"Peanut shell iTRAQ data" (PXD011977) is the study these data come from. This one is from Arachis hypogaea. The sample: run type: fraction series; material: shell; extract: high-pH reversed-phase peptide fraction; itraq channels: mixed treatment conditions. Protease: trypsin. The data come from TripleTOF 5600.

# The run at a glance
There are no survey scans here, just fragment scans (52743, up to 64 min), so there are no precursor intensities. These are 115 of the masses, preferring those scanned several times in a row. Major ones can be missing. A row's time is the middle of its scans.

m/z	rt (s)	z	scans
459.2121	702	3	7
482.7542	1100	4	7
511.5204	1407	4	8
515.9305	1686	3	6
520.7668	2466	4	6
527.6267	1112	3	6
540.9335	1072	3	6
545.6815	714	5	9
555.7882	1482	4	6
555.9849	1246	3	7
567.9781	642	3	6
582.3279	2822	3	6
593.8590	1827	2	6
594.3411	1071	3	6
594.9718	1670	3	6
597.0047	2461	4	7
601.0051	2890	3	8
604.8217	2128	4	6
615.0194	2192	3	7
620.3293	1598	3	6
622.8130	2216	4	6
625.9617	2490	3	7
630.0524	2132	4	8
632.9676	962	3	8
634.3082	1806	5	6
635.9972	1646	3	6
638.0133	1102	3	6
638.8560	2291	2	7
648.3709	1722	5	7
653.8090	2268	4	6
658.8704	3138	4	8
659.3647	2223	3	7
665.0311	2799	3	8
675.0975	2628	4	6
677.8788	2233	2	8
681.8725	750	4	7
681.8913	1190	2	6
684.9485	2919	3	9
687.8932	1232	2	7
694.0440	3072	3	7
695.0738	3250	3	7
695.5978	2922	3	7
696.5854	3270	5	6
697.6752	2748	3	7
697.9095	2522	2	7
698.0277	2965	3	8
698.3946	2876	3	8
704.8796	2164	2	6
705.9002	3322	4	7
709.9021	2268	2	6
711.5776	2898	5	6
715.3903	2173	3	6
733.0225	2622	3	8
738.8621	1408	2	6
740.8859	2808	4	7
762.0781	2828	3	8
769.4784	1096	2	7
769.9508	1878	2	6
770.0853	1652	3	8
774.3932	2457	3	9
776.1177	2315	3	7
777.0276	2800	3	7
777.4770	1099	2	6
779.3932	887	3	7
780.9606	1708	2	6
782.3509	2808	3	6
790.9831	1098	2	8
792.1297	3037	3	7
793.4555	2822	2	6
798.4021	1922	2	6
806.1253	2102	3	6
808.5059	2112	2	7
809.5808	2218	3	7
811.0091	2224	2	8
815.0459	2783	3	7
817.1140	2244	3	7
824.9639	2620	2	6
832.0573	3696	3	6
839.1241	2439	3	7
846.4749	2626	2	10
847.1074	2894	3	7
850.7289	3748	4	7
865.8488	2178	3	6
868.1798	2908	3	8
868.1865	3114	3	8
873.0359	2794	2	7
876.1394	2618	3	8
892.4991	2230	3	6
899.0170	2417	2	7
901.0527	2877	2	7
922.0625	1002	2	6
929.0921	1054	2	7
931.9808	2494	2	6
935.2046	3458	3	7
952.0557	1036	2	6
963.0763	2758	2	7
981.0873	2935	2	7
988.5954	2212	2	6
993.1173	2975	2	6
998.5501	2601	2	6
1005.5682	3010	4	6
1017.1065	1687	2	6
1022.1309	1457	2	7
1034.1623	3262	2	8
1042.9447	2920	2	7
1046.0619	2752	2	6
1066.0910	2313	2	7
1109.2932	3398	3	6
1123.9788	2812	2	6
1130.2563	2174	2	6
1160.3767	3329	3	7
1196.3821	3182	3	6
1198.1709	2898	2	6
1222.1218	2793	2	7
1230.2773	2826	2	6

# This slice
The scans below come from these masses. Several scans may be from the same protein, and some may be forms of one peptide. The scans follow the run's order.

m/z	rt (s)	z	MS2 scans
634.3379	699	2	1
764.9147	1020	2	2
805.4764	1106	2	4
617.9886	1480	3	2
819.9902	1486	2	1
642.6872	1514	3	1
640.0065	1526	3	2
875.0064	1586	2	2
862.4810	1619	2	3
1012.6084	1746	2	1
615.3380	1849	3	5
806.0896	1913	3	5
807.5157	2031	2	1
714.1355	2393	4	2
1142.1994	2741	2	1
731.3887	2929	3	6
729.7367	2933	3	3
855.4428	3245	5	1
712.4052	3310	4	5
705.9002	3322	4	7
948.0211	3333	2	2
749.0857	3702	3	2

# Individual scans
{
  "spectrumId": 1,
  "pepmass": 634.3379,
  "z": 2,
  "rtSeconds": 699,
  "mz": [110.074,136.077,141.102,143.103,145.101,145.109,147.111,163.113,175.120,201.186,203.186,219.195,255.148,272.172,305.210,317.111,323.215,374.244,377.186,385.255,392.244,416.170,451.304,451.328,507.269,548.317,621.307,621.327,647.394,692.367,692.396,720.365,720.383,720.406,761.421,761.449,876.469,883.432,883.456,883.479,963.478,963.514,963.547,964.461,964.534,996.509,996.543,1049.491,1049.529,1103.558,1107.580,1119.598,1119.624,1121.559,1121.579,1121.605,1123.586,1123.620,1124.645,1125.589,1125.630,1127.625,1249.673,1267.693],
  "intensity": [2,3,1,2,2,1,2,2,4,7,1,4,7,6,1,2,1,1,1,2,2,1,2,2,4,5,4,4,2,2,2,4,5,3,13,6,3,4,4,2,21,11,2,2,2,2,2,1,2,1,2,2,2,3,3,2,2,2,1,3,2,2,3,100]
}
What it could be:
#1 (+304.21)-SDNVYLPR (very high)
From: Lipoxygenase (Ahy_A09g045482, A0A445BMH6)
Assigned peaks: 136.077: imm Y; 175.120: y1; 255.148: y2-NH3; 272.172: y2; 385.255: y3; 392.244: b1; 507.269: b2; 548.317: y4; 621.307: b3; 647.394: y5; 720.383: b4; 761.421: y6; 876.469: y7; 883.456: b5; 996.543: b6; 1267.693: parent

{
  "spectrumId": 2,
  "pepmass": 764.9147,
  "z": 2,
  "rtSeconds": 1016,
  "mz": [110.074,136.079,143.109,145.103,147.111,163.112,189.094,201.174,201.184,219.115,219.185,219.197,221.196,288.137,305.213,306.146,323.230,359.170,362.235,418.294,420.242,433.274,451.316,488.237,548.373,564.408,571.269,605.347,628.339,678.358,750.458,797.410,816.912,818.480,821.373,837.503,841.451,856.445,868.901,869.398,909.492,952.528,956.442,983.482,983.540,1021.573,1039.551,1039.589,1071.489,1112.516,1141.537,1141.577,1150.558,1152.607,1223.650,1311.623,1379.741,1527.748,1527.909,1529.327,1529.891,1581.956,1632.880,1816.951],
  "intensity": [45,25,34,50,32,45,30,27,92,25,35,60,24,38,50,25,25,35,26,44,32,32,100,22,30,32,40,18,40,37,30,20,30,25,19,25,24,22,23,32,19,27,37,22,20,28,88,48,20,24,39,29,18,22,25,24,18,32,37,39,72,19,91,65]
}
What it could be:
#1 FASAISDSGEIK(+304.21) (very high)
From: D-3-phosphoglycerate dehydrogenase (Ahy_B09g099960, A0A444XV99)
Assigned peaks: 219.115: b2; 288.137: b3-H2O; 305.213: whole tag; 306.146: b3; 359.170: b4-H2O; 451.316: y1; 564.408: y2; 750.458: y4; 837.503: y5; 952.528: y6; 1039.551: y7

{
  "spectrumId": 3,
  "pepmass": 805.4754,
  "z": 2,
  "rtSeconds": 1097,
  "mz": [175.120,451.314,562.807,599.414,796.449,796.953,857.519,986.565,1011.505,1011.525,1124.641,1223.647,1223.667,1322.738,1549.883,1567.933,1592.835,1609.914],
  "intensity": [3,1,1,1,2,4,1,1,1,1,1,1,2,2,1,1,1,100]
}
What it could be:
#1 (+304.21)-YREEELVVLR (very high)
From: Lipoxygenase (Ahy_A09g045482, A0A445BMH6)
Assigned peaks: 175.120: y1; 562.807: b6++; 599.414: y5; 796.449: parent-H2O++; 796.953: parent-NH3++; 857.519: y7; 986.565: y8; 1011.505: b5; 1124.641: y9-H2O; 1223.667: b7; 1322.738: b8

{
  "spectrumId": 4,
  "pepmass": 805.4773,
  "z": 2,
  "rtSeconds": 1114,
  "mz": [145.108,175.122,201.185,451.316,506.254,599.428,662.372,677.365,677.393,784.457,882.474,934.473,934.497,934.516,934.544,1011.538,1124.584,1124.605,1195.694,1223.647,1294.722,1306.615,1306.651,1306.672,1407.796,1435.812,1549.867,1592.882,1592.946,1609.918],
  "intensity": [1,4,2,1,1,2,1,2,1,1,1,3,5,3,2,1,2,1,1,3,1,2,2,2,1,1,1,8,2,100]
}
The same precursor as scan 3 and at about the same time. Recurring here: that scan's b7, y1 and y5.
What it could be:
#1 (+304.21)-YREEELVVLR (high)
From: Lipoxygenase (Ahy_A09g045482, A0A445BMH6)
Assigned peaks: 175.122: y1; 506.254: b5++; 599.428: y5; 882.474: b4; 1124.584: b6; 1223.647: b7; 1435.812: b9; 1609.918: parent

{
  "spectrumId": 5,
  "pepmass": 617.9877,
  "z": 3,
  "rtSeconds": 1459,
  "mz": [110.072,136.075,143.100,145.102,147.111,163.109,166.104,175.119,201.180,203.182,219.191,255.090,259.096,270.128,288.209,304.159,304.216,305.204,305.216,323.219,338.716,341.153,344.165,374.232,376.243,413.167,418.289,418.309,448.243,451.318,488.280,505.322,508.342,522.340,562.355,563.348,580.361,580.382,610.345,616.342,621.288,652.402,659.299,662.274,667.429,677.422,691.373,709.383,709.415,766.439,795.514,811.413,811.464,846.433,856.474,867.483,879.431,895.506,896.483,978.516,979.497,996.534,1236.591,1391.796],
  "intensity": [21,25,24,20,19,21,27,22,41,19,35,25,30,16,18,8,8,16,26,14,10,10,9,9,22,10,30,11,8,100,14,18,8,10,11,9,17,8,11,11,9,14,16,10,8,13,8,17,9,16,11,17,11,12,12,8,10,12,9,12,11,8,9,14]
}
What it could be:
#1 (+304.21)-ISFNETFEEK(+304.21) (very high)
From: CBBY-like protein (Ahy_A03g014005, A0A445DWP8)
Assigned peaks: 418.289: b1; 451.318: y1; 505.322: b2; 562.355: y2-H2O; 580.361: y2; 652.402: b3; 709.415: y3; 766.439: b4; 856.474: y4; 978.516: b6-H2O; 979.497: b6-NH3; 996.534: b6

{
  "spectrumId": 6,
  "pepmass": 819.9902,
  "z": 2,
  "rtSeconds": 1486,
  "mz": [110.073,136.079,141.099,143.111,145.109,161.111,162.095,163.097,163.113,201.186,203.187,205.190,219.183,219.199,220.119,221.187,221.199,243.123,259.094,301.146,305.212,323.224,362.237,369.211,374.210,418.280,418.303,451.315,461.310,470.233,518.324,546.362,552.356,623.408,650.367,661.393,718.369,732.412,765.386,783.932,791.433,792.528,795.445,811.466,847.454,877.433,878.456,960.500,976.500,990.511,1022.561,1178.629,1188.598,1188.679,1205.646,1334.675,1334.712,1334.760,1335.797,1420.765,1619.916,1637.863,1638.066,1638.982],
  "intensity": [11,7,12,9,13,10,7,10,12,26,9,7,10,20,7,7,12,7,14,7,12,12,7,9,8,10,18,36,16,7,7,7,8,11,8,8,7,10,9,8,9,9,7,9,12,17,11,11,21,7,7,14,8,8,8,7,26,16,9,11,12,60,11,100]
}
What it could be:
#1 (+304.21)-GVGVDDLLDK(+304.21) (high)
From: J domain-containing protein (Ahy_A08g038271, A0A445BT01)
Assigned peaks: 305.212: whole tag; 362.237: b1; 451.315: y1; 461.310: b2; 518.324: b3; 732.412: b5; 792.528: y4; 811.466: parent-NH3++; 847.454: b6; 1022.561: y6

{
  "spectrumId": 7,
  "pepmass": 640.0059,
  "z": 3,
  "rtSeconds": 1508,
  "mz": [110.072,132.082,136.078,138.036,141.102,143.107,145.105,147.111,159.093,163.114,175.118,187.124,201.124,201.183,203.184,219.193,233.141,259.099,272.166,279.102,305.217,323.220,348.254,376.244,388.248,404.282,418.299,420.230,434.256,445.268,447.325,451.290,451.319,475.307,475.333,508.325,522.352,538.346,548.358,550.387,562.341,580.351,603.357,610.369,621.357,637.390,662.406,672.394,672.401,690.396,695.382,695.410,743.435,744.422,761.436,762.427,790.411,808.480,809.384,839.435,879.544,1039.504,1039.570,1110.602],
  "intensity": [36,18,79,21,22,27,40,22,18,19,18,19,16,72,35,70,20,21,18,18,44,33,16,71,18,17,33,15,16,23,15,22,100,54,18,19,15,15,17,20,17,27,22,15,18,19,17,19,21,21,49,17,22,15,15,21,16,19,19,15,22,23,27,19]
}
What it could be:
#1 (+304.21)-AVQSAYDALDEK(+304.21) (very high)
From: Heat shock 70 kDa protein, mitochondrial (Ahy_A10g050887, A0A445BAR6)
Assigned peaks: 136.078: imm Y; 348.254: a1; 376.244: b1; 447.325: a2; 451.319: y1; 475.307: b2; 562.341: y2-H2O; 580.351: y2; 603.357: b3; 662.406: a4; 672.401: b4-H2O; 690.396: b4; 695.382: y3; 743.435: b5-H2O; 744.422: b5-NH3; 761.436: b5; 808.480: y4; 1039.504: b7

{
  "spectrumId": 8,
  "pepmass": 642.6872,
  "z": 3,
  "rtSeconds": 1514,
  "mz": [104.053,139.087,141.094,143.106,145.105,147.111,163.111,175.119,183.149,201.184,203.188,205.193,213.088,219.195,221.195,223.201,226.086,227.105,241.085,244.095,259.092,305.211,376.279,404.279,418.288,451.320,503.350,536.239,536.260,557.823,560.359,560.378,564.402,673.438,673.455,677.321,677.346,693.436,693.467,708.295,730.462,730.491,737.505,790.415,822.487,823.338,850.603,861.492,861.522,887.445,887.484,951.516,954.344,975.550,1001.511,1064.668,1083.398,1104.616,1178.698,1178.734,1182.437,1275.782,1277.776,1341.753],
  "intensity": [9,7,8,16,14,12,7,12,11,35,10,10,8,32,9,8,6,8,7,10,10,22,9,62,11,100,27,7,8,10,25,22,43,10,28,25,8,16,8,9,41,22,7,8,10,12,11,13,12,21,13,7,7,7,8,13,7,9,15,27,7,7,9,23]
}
What it could be:
#1 (+304.21)-VVGLGMNEEELK(+304.21) (very high)
From: Methyltransferase type 11 domain-containing protein (Ahy_A05g023365, A0A445D3B2)
Assigned peaks: 104.053: imm M; 305.211: whole tag; 376.279: a1; 404.279: b1; 451.320: y1; 503.350: b2; 560.378: b3; 564.402: y2; 673.455: b4; 693.436: y3; 730.462: b5; 822.487: y4; 861.522: b6; 951.516: y5; 975.550: b7; 1104.616: b8

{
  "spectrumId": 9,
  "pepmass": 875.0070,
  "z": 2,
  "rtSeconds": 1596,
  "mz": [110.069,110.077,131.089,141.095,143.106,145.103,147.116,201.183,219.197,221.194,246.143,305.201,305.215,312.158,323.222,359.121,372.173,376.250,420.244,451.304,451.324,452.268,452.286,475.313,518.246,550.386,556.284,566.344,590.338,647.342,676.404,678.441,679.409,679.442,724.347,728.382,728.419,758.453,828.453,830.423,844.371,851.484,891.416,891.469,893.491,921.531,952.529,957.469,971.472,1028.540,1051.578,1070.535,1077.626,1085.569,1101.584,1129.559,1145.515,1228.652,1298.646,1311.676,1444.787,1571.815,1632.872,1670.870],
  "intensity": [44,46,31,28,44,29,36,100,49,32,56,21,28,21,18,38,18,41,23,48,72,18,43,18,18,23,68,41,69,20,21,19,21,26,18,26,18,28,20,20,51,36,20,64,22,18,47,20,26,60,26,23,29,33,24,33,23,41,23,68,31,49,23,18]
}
What it could be:
#1 (+304.21)-FFEQDVEVK(+304.21) (high)
From: Fe2OG dioxygenase domain-containing protein (Ahy_B08g091930, A0A444Y2V4)
Assigned peaks: 451.324: y1; 452.286: b1; 550.386: y2; 679.442: y3; 728.382: b3; 971.472: b5; 1070.535: b6; 1298.646: b8

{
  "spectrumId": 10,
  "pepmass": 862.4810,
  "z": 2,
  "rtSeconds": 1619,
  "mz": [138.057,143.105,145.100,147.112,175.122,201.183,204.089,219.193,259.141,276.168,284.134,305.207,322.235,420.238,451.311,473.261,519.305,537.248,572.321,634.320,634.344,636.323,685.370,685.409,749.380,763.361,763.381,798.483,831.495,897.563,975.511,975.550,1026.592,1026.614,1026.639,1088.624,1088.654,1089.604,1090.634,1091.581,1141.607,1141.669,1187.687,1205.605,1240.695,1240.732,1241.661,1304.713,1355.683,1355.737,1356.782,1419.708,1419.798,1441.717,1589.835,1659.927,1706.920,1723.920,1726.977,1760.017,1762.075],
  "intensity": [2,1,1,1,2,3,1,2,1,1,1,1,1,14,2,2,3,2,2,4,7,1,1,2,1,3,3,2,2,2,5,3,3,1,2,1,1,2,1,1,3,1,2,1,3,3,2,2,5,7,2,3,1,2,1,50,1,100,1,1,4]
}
What it could be:
#1 (+304.21)-DVDEVLLVGGM(+15.99)TR (very high)
From: Heat shock 70 kDa protein, mitochondrial (Ahy_A10g050887, A0A445BAR6)
Assigned peaks: 259.141: y2-NH3; 276.168: y2; 420.238: b1; 519.305: b2; 537.248: y5; 572.321: y6-CH4SO; 634.344: b3; 636.323: y6; 763.381: b4; 798.483: y8-CH4SO; 975.511: b6; 1026.592: y10-CH4SO; 1088.624: b7; 1187.687: b8; 1205.605: y11; 1240.695: y12-CH4SO; 1304.713: y12; 1723.920: parent

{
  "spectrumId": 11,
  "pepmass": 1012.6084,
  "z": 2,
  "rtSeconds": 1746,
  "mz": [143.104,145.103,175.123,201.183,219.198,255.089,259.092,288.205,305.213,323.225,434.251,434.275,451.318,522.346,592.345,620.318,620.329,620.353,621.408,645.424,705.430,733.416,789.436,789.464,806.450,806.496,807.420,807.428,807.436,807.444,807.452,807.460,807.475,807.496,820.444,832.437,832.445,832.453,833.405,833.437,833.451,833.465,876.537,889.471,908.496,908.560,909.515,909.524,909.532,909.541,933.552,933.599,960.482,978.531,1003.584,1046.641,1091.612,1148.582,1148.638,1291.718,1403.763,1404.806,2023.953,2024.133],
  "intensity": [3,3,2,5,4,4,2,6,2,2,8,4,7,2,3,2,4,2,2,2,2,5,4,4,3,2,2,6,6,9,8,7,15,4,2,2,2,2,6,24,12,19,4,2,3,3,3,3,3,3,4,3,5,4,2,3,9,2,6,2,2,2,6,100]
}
What it could be:
#1 (+304.21)-EWISSALGPSAVAK(+304.21) (very high)
From: Glucose-6-phosphate isomerase (Ahy_B10g105390, A0A444X813)
Assigned peaks: 305.213: whole tag; 434.251: b1; 451.318: y1; 522.346: y2; 592.345: a2; 620.329: b2; 621.408: y3; 705.430: a3; 733.416: b3; 820.444: b4; 876.537: y6; 889.471: b5-H2O; 933.552: y7; 960.482: b6-H2O; 978.531: b6; 1003.584: parent-H2O++; 1046.641: y8; 1091.612: b7; 1148.638: b8; 1291.718: y11; 1403.763: b11; 1404.806: y12

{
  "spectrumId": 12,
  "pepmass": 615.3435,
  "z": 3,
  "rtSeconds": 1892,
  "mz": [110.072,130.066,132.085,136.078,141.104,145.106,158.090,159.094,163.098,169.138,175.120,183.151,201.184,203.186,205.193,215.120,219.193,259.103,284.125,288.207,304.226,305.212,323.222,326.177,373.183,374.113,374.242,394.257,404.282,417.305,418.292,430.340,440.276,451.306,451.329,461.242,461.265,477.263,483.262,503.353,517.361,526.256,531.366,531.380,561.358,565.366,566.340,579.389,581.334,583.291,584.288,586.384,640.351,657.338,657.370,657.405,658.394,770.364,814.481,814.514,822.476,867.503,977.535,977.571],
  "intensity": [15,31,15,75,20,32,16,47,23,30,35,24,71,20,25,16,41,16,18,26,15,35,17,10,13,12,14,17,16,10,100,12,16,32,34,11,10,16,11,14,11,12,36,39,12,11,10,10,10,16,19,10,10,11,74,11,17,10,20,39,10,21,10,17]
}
What it could be:
#1 (+304.21)-LLPADYPIPVASQR (very high)
From: Histone deacetylase interacting domain-containing protein (Ahy_B10g105361, A0A444X889)
Assigned peaks: 136.078: imm Y; 158.090: y1-NH3; 175.120: y1; 284.125: PAD internal; 305.212: whole tag; 373.183: y3-NH3; 418.292: b1; 461.242: y4; 531.380: b2; 640.351: y6-NH3; 657.338: y12++; 657.370: y6; 814.514: b5; 867.503: y8; 977.571: b6

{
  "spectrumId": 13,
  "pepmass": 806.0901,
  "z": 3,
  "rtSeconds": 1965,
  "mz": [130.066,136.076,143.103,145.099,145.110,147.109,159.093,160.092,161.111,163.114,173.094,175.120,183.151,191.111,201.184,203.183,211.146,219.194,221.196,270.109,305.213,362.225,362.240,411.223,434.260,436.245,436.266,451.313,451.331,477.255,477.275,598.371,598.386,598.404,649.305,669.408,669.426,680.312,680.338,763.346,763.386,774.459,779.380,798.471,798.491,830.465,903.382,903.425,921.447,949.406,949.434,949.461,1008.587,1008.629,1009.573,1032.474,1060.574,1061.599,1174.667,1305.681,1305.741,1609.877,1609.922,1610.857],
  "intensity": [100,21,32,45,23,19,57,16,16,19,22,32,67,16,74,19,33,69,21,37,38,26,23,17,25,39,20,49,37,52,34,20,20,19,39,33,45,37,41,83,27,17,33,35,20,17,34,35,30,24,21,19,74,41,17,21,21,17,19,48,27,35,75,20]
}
What it could be:
#1 (+304.21)-GDGDNWTADTAPIEAFK(+304.21) (very high)
From: Lipoxygenase (Ahy_A09g045482, A0A445BMH6)
Assigned peaks: 159.093: imm W; 305.213: whole tag; 362.240: b1; 411.223: APIE internal; 451.313: y1; 477.255: b2; 598.386: y2; 649.305: b4; 669.426: y3; 763.346: b5; 798.471: y4; 949.434: b6; 1008.587: y6; 1032.474: b7-H2O

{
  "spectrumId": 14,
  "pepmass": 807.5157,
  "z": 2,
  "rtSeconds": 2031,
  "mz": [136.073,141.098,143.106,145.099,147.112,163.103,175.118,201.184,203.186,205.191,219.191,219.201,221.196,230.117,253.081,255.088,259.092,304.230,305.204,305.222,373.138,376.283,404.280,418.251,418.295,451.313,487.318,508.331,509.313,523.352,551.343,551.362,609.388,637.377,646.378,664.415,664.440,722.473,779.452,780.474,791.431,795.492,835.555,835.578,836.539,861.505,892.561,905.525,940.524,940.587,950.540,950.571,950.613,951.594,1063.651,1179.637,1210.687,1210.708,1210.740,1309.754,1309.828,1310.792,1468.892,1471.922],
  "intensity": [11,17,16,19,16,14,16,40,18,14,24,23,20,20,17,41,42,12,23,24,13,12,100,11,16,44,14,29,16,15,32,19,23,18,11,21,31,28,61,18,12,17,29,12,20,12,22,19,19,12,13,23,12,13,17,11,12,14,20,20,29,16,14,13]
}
What it could be:
#1 (+304.21)-VFLN(+0.98)IITGK(+304.21) (very high)
From: Lipoxygenase (Ahy_A09g045482, A0A445BMH6)
Assigned peaks: 376.283: a1; 404.280: b1; 451.313: y1; 508.331: y2; 523.352: a2; 551.343: b2; 609.388: y3; 664.440: b3; 722.473: y4; 779.452: b4; 835.555: y5; 892.561: b5; 950.571: y6; 1063.651: y7; 1210.740: y8

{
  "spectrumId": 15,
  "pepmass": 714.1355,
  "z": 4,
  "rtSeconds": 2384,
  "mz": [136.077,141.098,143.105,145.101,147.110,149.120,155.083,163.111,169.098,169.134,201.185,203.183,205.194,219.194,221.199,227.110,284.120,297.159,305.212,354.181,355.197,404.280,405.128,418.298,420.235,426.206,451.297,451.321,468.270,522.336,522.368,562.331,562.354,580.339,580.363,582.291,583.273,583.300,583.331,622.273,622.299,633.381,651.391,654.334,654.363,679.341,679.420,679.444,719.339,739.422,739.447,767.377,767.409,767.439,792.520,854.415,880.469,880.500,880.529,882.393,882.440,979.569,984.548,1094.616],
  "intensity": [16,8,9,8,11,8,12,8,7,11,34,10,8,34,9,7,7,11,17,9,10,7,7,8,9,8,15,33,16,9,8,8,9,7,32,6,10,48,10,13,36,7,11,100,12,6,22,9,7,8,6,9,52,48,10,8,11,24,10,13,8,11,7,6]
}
What it could be:
#1 (+304.21)-YDAIIVDSSDPVGPAQELVEK(+304.21) (very high)
From: PABS domain-containing protein (Ahy_A07g034027, A0A445CB10)
Assigned peaks: 136.077: imm Y; 169.098: PA internal; 305.212: whole tag; 451.321: y1; 468.270: b1; 562.354: y2-H2O; 580.363: y2; 583.300: b2; 654.334: b3; 679.420: y3; 739.422: a4; 767.409: b4; 792.520: y4; 880.469: y14++; 880.500: b5; 979.569: b6; 1094.616: b7

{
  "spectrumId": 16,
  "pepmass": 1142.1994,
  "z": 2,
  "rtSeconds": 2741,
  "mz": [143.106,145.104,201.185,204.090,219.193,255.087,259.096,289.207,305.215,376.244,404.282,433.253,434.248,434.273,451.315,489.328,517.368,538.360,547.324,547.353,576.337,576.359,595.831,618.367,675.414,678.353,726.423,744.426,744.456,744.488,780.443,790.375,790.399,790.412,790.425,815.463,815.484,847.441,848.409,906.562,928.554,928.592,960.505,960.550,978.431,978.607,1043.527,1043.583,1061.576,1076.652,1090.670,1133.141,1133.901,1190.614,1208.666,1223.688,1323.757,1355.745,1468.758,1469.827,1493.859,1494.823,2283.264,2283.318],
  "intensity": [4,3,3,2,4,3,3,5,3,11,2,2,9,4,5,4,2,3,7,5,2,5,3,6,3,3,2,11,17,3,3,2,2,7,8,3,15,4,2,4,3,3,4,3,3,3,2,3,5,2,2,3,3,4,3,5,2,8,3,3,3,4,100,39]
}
What it could be: no peptide assigned

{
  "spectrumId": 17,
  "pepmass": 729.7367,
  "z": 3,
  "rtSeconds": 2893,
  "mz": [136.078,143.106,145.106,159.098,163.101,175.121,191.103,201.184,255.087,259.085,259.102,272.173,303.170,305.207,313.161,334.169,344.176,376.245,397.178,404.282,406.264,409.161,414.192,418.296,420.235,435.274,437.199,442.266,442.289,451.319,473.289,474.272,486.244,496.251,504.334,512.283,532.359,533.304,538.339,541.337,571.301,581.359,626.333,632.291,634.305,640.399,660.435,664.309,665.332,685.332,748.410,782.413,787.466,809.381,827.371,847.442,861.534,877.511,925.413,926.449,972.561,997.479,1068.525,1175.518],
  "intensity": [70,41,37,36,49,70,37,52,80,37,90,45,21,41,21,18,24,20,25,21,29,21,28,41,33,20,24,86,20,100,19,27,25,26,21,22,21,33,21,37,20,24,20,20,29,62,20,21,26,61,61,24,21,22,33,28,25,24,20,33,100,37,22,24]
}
What it could be:
#1 (+304.21)-DEN(+0.98)YVAALDVVLEK(+304.21) (very high)
From: ACT domain-containing protein (Ahy_B03g068763, A0A445AAT5)
Assigned peaks: 136.078: imm Y; 420.235: b1; 451.319: y1; 664.309: b3; 827.371: b4; 926.449: b5; 997.479: b6; 1068.525: b7

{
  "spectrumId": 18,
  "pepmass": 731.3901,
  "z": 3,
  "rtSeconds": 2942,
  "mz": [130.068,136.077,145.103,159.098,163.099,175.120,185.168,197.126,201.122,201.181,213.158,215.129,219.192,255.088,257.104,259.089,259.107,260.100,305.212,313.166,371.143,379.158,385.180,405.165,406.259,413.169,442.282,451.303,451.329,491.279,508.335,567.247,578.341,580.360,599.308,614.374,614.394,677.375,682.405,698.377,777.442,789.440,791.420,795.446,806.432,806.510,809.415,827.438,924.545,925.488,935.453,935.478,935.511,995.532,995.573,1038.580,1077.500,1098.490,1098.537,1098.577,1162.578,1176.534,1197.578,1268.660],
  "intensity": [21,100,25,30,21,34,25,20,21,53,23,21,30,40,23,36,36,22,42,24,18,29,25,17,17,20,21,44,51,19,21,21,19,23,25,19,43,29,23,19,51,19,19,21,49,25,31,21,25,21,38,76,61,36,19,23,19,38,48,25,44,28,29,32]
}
What it could be:
#1 (+304.21)-SWVEEYVAFYYK(+304.21) (very high)
From: Lipoxygenase (Ahy_A09g045482, A0A445BMH6)
Assigned peaks: 136.077: imm Y; 305.212: whole tag; 614.374: y2; 777.442: y3; 806.432: b4; 935.478: b5; 995.532: y5; 1098.537: b6; 1268.660: b8

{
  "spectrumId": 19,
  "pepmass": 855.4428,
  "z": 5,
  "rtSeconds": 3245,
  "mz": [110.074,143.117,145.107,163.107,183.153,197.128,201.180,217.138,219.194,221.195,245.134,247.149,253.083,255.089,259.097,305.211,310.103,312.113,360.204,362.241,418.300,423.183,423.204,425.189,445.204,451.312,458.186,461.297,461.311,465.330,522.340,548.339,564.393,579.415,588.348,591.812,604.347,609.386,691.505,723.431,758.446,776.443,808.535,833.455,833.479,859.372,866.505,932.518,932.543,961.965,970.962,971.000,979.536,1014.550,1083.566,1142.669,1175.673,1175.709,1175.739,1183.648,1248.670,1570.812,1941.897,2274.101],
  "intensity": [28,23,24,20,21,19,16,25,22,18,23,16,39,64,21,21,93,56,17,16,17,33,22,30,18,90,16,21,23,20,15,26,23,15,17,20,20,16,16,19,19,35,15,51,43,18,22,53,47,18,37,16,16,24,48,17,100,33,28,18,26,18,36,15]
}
What it could be:
#1 (+304.21)-GVSIDGVPLPFEAGEIDFGEPGTNGQHSFYQLIHQGR (high)
From: Glucose-6-phosphate isomerase (Ahy_B10g105390, A0A444X813)
Assigned peaks: 110.074: imm H; 360.204: y3; 362.241: b1; 461.297: b2; 548.339: b3; 723.431: y6; 758.446: b5-H2O; 776.443: b5; 833.455: b6; 932.543: b7; 961.965: y17-NH3++; 1014.550: y8; 1142.669: b9; 1248.670: y10; 1570.812: y13

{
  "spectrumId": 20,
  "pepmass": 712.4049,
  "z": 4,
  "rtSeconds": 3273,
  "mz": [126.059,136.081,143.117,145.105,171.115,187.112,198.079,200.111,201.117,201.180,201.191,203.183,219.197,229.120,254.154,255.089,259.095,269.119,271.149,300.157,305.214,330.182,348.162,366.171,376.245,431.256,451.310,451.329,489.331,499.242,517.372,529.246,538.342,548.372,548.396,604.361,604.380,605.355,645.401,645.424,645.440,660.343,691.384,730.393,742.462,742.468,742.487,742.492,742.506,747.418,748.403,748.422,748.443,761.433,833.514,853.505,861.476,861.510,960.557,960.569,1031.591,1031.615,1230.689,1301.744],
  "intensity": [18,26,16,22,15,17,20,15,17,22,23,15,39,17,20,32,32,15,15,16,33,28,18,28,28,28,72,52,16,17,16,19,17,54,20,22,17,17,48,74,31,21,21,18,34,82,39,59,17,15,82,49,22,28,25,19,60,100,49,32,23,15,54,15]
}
What it could be:
#1 (+304.21)-ALDSGIVAQAALDVFTVEPPPK(+304.21) (very high)
From: a variant or close relative of D-3-phosphoglycerate dehydrogenase (Ahy_B09g099960, A0A444XV99)
Assigned peaks: 300.157: ALD internal; 305.214: whole tag; 376.245: b1; 451.310: y1; 489.331: b2; 548.372: y2; 604.361: b3; 645.424: y3; 691.384: b4; 730.393: b5-H2O; 742.468: y4; 748.422: b5; 853.505: y5-H2O; 861.510: b6; 960.569: b7; 1031.615: b8; 1230.689: b10; 1301.744: b11

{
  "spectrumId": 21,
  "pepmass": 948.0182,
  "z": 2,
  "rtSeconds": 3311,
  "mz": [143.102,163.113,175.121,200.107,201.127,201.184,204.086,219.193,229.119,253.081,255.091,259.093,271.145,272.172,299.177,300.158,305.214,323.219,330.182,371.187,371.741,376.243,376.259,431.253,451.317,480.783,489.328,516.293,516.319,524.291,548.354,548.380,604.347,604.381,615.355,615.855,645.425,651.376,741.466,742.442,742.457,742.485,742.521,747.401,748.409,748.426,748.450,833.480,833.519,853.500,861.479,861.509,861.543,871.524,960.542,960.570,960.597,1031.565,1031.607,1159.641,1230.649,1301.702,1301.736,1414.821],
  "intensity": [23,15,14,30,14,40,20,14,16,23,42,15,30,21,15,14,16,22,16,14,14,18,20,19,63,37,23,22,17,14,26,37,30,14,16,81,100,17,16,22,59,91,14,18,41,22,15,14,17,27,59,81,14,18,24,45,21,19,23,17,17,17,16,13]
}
Relative to scan 20, the neutral mass is about 951.57 Da lighter. Recurring here: that scan's b1, b2, b5, b6, b7, b8 and b11.
What it could be:
#1 (+304.21)-ALDSGIVAQAALDVFT (very high)
From: D-3-phosphoglycerate dehydrogenase (Ahy_B09g099960, A0A444XV99)
Assigned peaks: 305.214: whole tag; 376.243: b1; 489.328: b2; 748.409: b5; 861.509: b6; 960.570: b7; 1031.607: b8; 1159.641: b9; 1301.736: b11; 1414.821: b12

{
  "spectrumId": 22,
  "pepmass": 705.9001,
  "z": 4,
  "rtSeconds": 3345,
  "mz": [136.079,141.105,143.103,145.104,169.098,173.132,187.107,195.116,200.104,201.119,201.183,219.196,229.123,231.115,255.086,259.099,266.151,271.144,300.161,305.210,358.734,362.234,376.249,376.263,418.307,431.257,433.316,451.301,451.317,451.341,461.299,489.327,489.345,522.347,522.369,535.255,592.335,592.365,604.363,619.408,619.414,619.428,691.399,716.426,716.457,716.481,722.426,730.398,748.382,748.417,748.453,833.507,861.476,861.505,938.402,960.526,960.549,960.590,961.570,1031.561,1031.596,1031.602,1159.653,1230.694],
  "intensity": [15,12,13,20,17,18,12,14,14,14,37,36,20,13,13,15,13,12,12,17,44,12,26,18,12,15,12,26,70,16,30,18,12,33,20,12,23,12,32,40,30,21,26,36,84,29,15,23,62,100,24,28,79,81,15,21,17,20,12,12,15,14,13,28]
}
Relative to scan 21, this peptide measures about 925.55 Da heavier. Shared peaks include scan 21's b1, b2, b5, b6, b7, b8 and b9.
What it could be:
#1 (+304.21)-ALDSGIVAQAALDVFTVEPPAK(+304.21) (very high)
From: D-3-phosphoglycerate dehydrogenase (Ahy_B09g099960, A0A444XV99)
Assigned peaks: 266.151: PPA internal; 305.210: whole tag; 358.734: y4++; 376.249: b1; 451.317: y1; 489.327: b2; 522.347: y2; 604.363: b3; 619.408: y3; 691.399: b4; 716.457: y4; 730.398: b5-H2O; 748.417: b5; 833.507: a6; 861.505: b6; 960.549: b7; 1031.602: b8; 1159.653: b9; 1230.694: b10

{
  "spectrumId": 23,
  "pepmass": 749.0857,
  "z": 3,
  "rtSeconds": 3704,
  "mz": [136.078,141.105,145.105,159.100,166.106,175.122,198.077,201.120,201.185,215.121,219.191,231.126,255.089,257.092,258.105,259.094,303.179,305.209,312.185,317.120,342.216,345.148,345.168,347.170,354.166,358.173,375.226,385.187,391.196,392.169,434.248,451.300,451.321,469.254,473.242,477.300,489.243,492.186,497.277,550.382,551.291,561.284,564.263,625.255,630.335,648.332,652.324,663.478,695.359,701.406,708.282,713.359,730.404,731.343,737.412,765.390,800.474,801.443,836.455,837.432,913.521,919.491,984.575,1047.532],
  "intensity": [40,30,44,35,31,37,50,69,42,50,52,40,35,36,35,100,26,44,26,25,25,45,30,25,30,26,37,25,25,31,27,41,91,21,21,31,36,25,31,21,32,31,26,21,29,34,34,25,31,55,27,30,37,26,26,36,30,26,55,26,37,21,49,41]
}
What it could be:
#1 (+304.21)-MN(+0.98)TIAPNLTALVGELVGAR (high)
From: Nop domain-containing protein (Ahy_A03g016320, A0A445E2V1)
Assigned peaks: 175.122: y1; 303.179: y3; 551.291: b2; 652.324: b3; 701.406: y7; 800.474: y8; 836.455: b5; 984.575: y10; 1047.532: b7

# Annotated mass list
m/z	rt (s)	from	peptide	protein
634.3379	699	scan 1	(+304.21)-SDNVYLPR	Lipoxygenase (A0A445BMH6)
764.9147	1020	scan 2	FASAISDSGEIK(+304.21)	D-3-phosphoglycerate dehydrogenase (A0A444XV99)
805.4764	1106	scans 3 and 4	(+304.21)-YREEELVVLR	Lipoxygenase (A0A445BMH6)
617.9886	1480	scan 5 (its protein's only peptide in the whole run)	(+304.21)-ISFNETFEEK(+304.21)	CBBY-like protein (A0A445DWP8) (rests on one peptide)
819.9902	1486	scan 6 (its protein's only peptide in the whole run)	(+304.21)-GVGVDDLLDK(+304.21)	J domain-containing protein (A0A445BT01) (rests on one peptide)
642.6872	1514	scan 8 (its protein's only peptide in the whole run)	(+304.21)-VVGLGMNEEELK(+304.21)	Methyltransferase type 11 domain-containing protein (A0A445D3B2) (rests on one peptide)
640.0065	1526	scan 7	(+304.21)-AVQSAYDALDEK(+304.21)	Heat shock 70 kDa protein, mitochondrial (A0A445BAR6)
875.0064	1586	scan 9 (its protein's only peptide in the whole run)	(+304.21)-FFEQDVEVK(+304.21)	Fe2OG dioxygenase domain-containing protein (A0A444Y2V4) (rests on one peptide)
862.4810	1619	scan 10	(+304.21)-DVDEVLLVGGM(+15.99)TR	Heat shock 70 kDa protein, mitochondrial (A0A445BAR6)
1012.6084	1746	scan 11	(+304.21)-EWISSALGPSAVAK(+304.21)	Glucose-6-phosphate isomerase (A0A444X813)
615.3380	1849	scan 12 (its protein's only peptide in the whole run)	(+304.21)-LLPADYPIPVASQR	Histone deacetylase interacting domain-containing protein (A0A444X889) (rests on one peptide)
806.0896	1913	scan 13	(+304.21)-GDGDNWTADTAPIEAFK(+304.21)	Lipoxygenase (A0A445BMH6)
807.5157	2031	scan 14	(+304.21)-VFLN(+0.98)IITGK(+304.21)	Lipoxygenase (A0A445BMH6)
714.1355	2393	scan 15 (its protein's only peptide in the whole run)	(+304.21)-YDAIIVDSSDPVGPAQELVEK(+304.21)	PABS domain-containing protein (A0A445CB10) (rests on one peptide)
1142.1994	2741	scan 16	unassigned	-
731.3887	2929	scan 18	(+304.21)-SWVEEYVAFYYK(+304.21)	Lipoxygenase (A0A445BMH6)
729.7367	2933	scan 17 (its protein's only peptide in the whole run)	(+304.21)-DEN(+0.98)YVAALDVVLEK(+304.21)	ACT domain-containing protein (A0A445AAT5) (rests on one peptide)
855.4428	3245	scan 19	(+304.21)-GVSIDGVPLPFEAGEIDFGEPGTNGQHSFYQLIHQGR	Glucose-6-phosphate isomerase (A0A444X813)
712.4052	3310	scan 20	(+304.21)-ALDSGIVAQAALDVFTVEPPPK(+304.21)	a variant or close relative of D-3-phosphoglycerate dehydrogenase (A0A444XV99)
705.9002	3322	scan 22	(+304.21)-ALDSGIVAQAALDVFTVEPPAK(+304.21)	D-3-phosphoglycerate dehydrogenase (A0A444XV99)
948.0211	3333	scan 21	(+304.21)-ALDSGIVAQAALDVFT	D-3-phosphoglycerate dehydrogenase (A0A444XV99)
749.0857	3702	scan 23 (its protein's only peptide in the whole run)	(+304.21)-MN(+0.98)TIAPNLTALVGELVGAR	Nop domain-containing protein (A0A445E2V1) (rests on one peptide)

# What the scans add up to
- Scans 1, 3, 4, 13, 14 and 18: 5 peptides of Lipoxygenase (Ahy_A09g045482, A0A445BMH6). These scans cover residues 189-198, 263-270, 651-662, 761-769 and 796-812 of its 867 residues.
- Scans 2, 20, 21 and 22: 4 peptides of D-3-phosphoglycerate dehydrogenase (Ahy_B09g099960, A0A444XV99) or of its close relatives.
- Scans 7 and 10: 2 peptides of Heat shock 70 kDa protein, mitochondrial (Ahy_A10g050887, A0A445BAR6). These scans cover residues 373-385 and 827-838 of its 1949 residues.
- Scans 11 and 19: 2 peptides of Glucose-6-phosphate isomerase (Ahy_B10g105390, A0A444X813). These scans cover residues 229-242 and 365-401 of its 568 residues.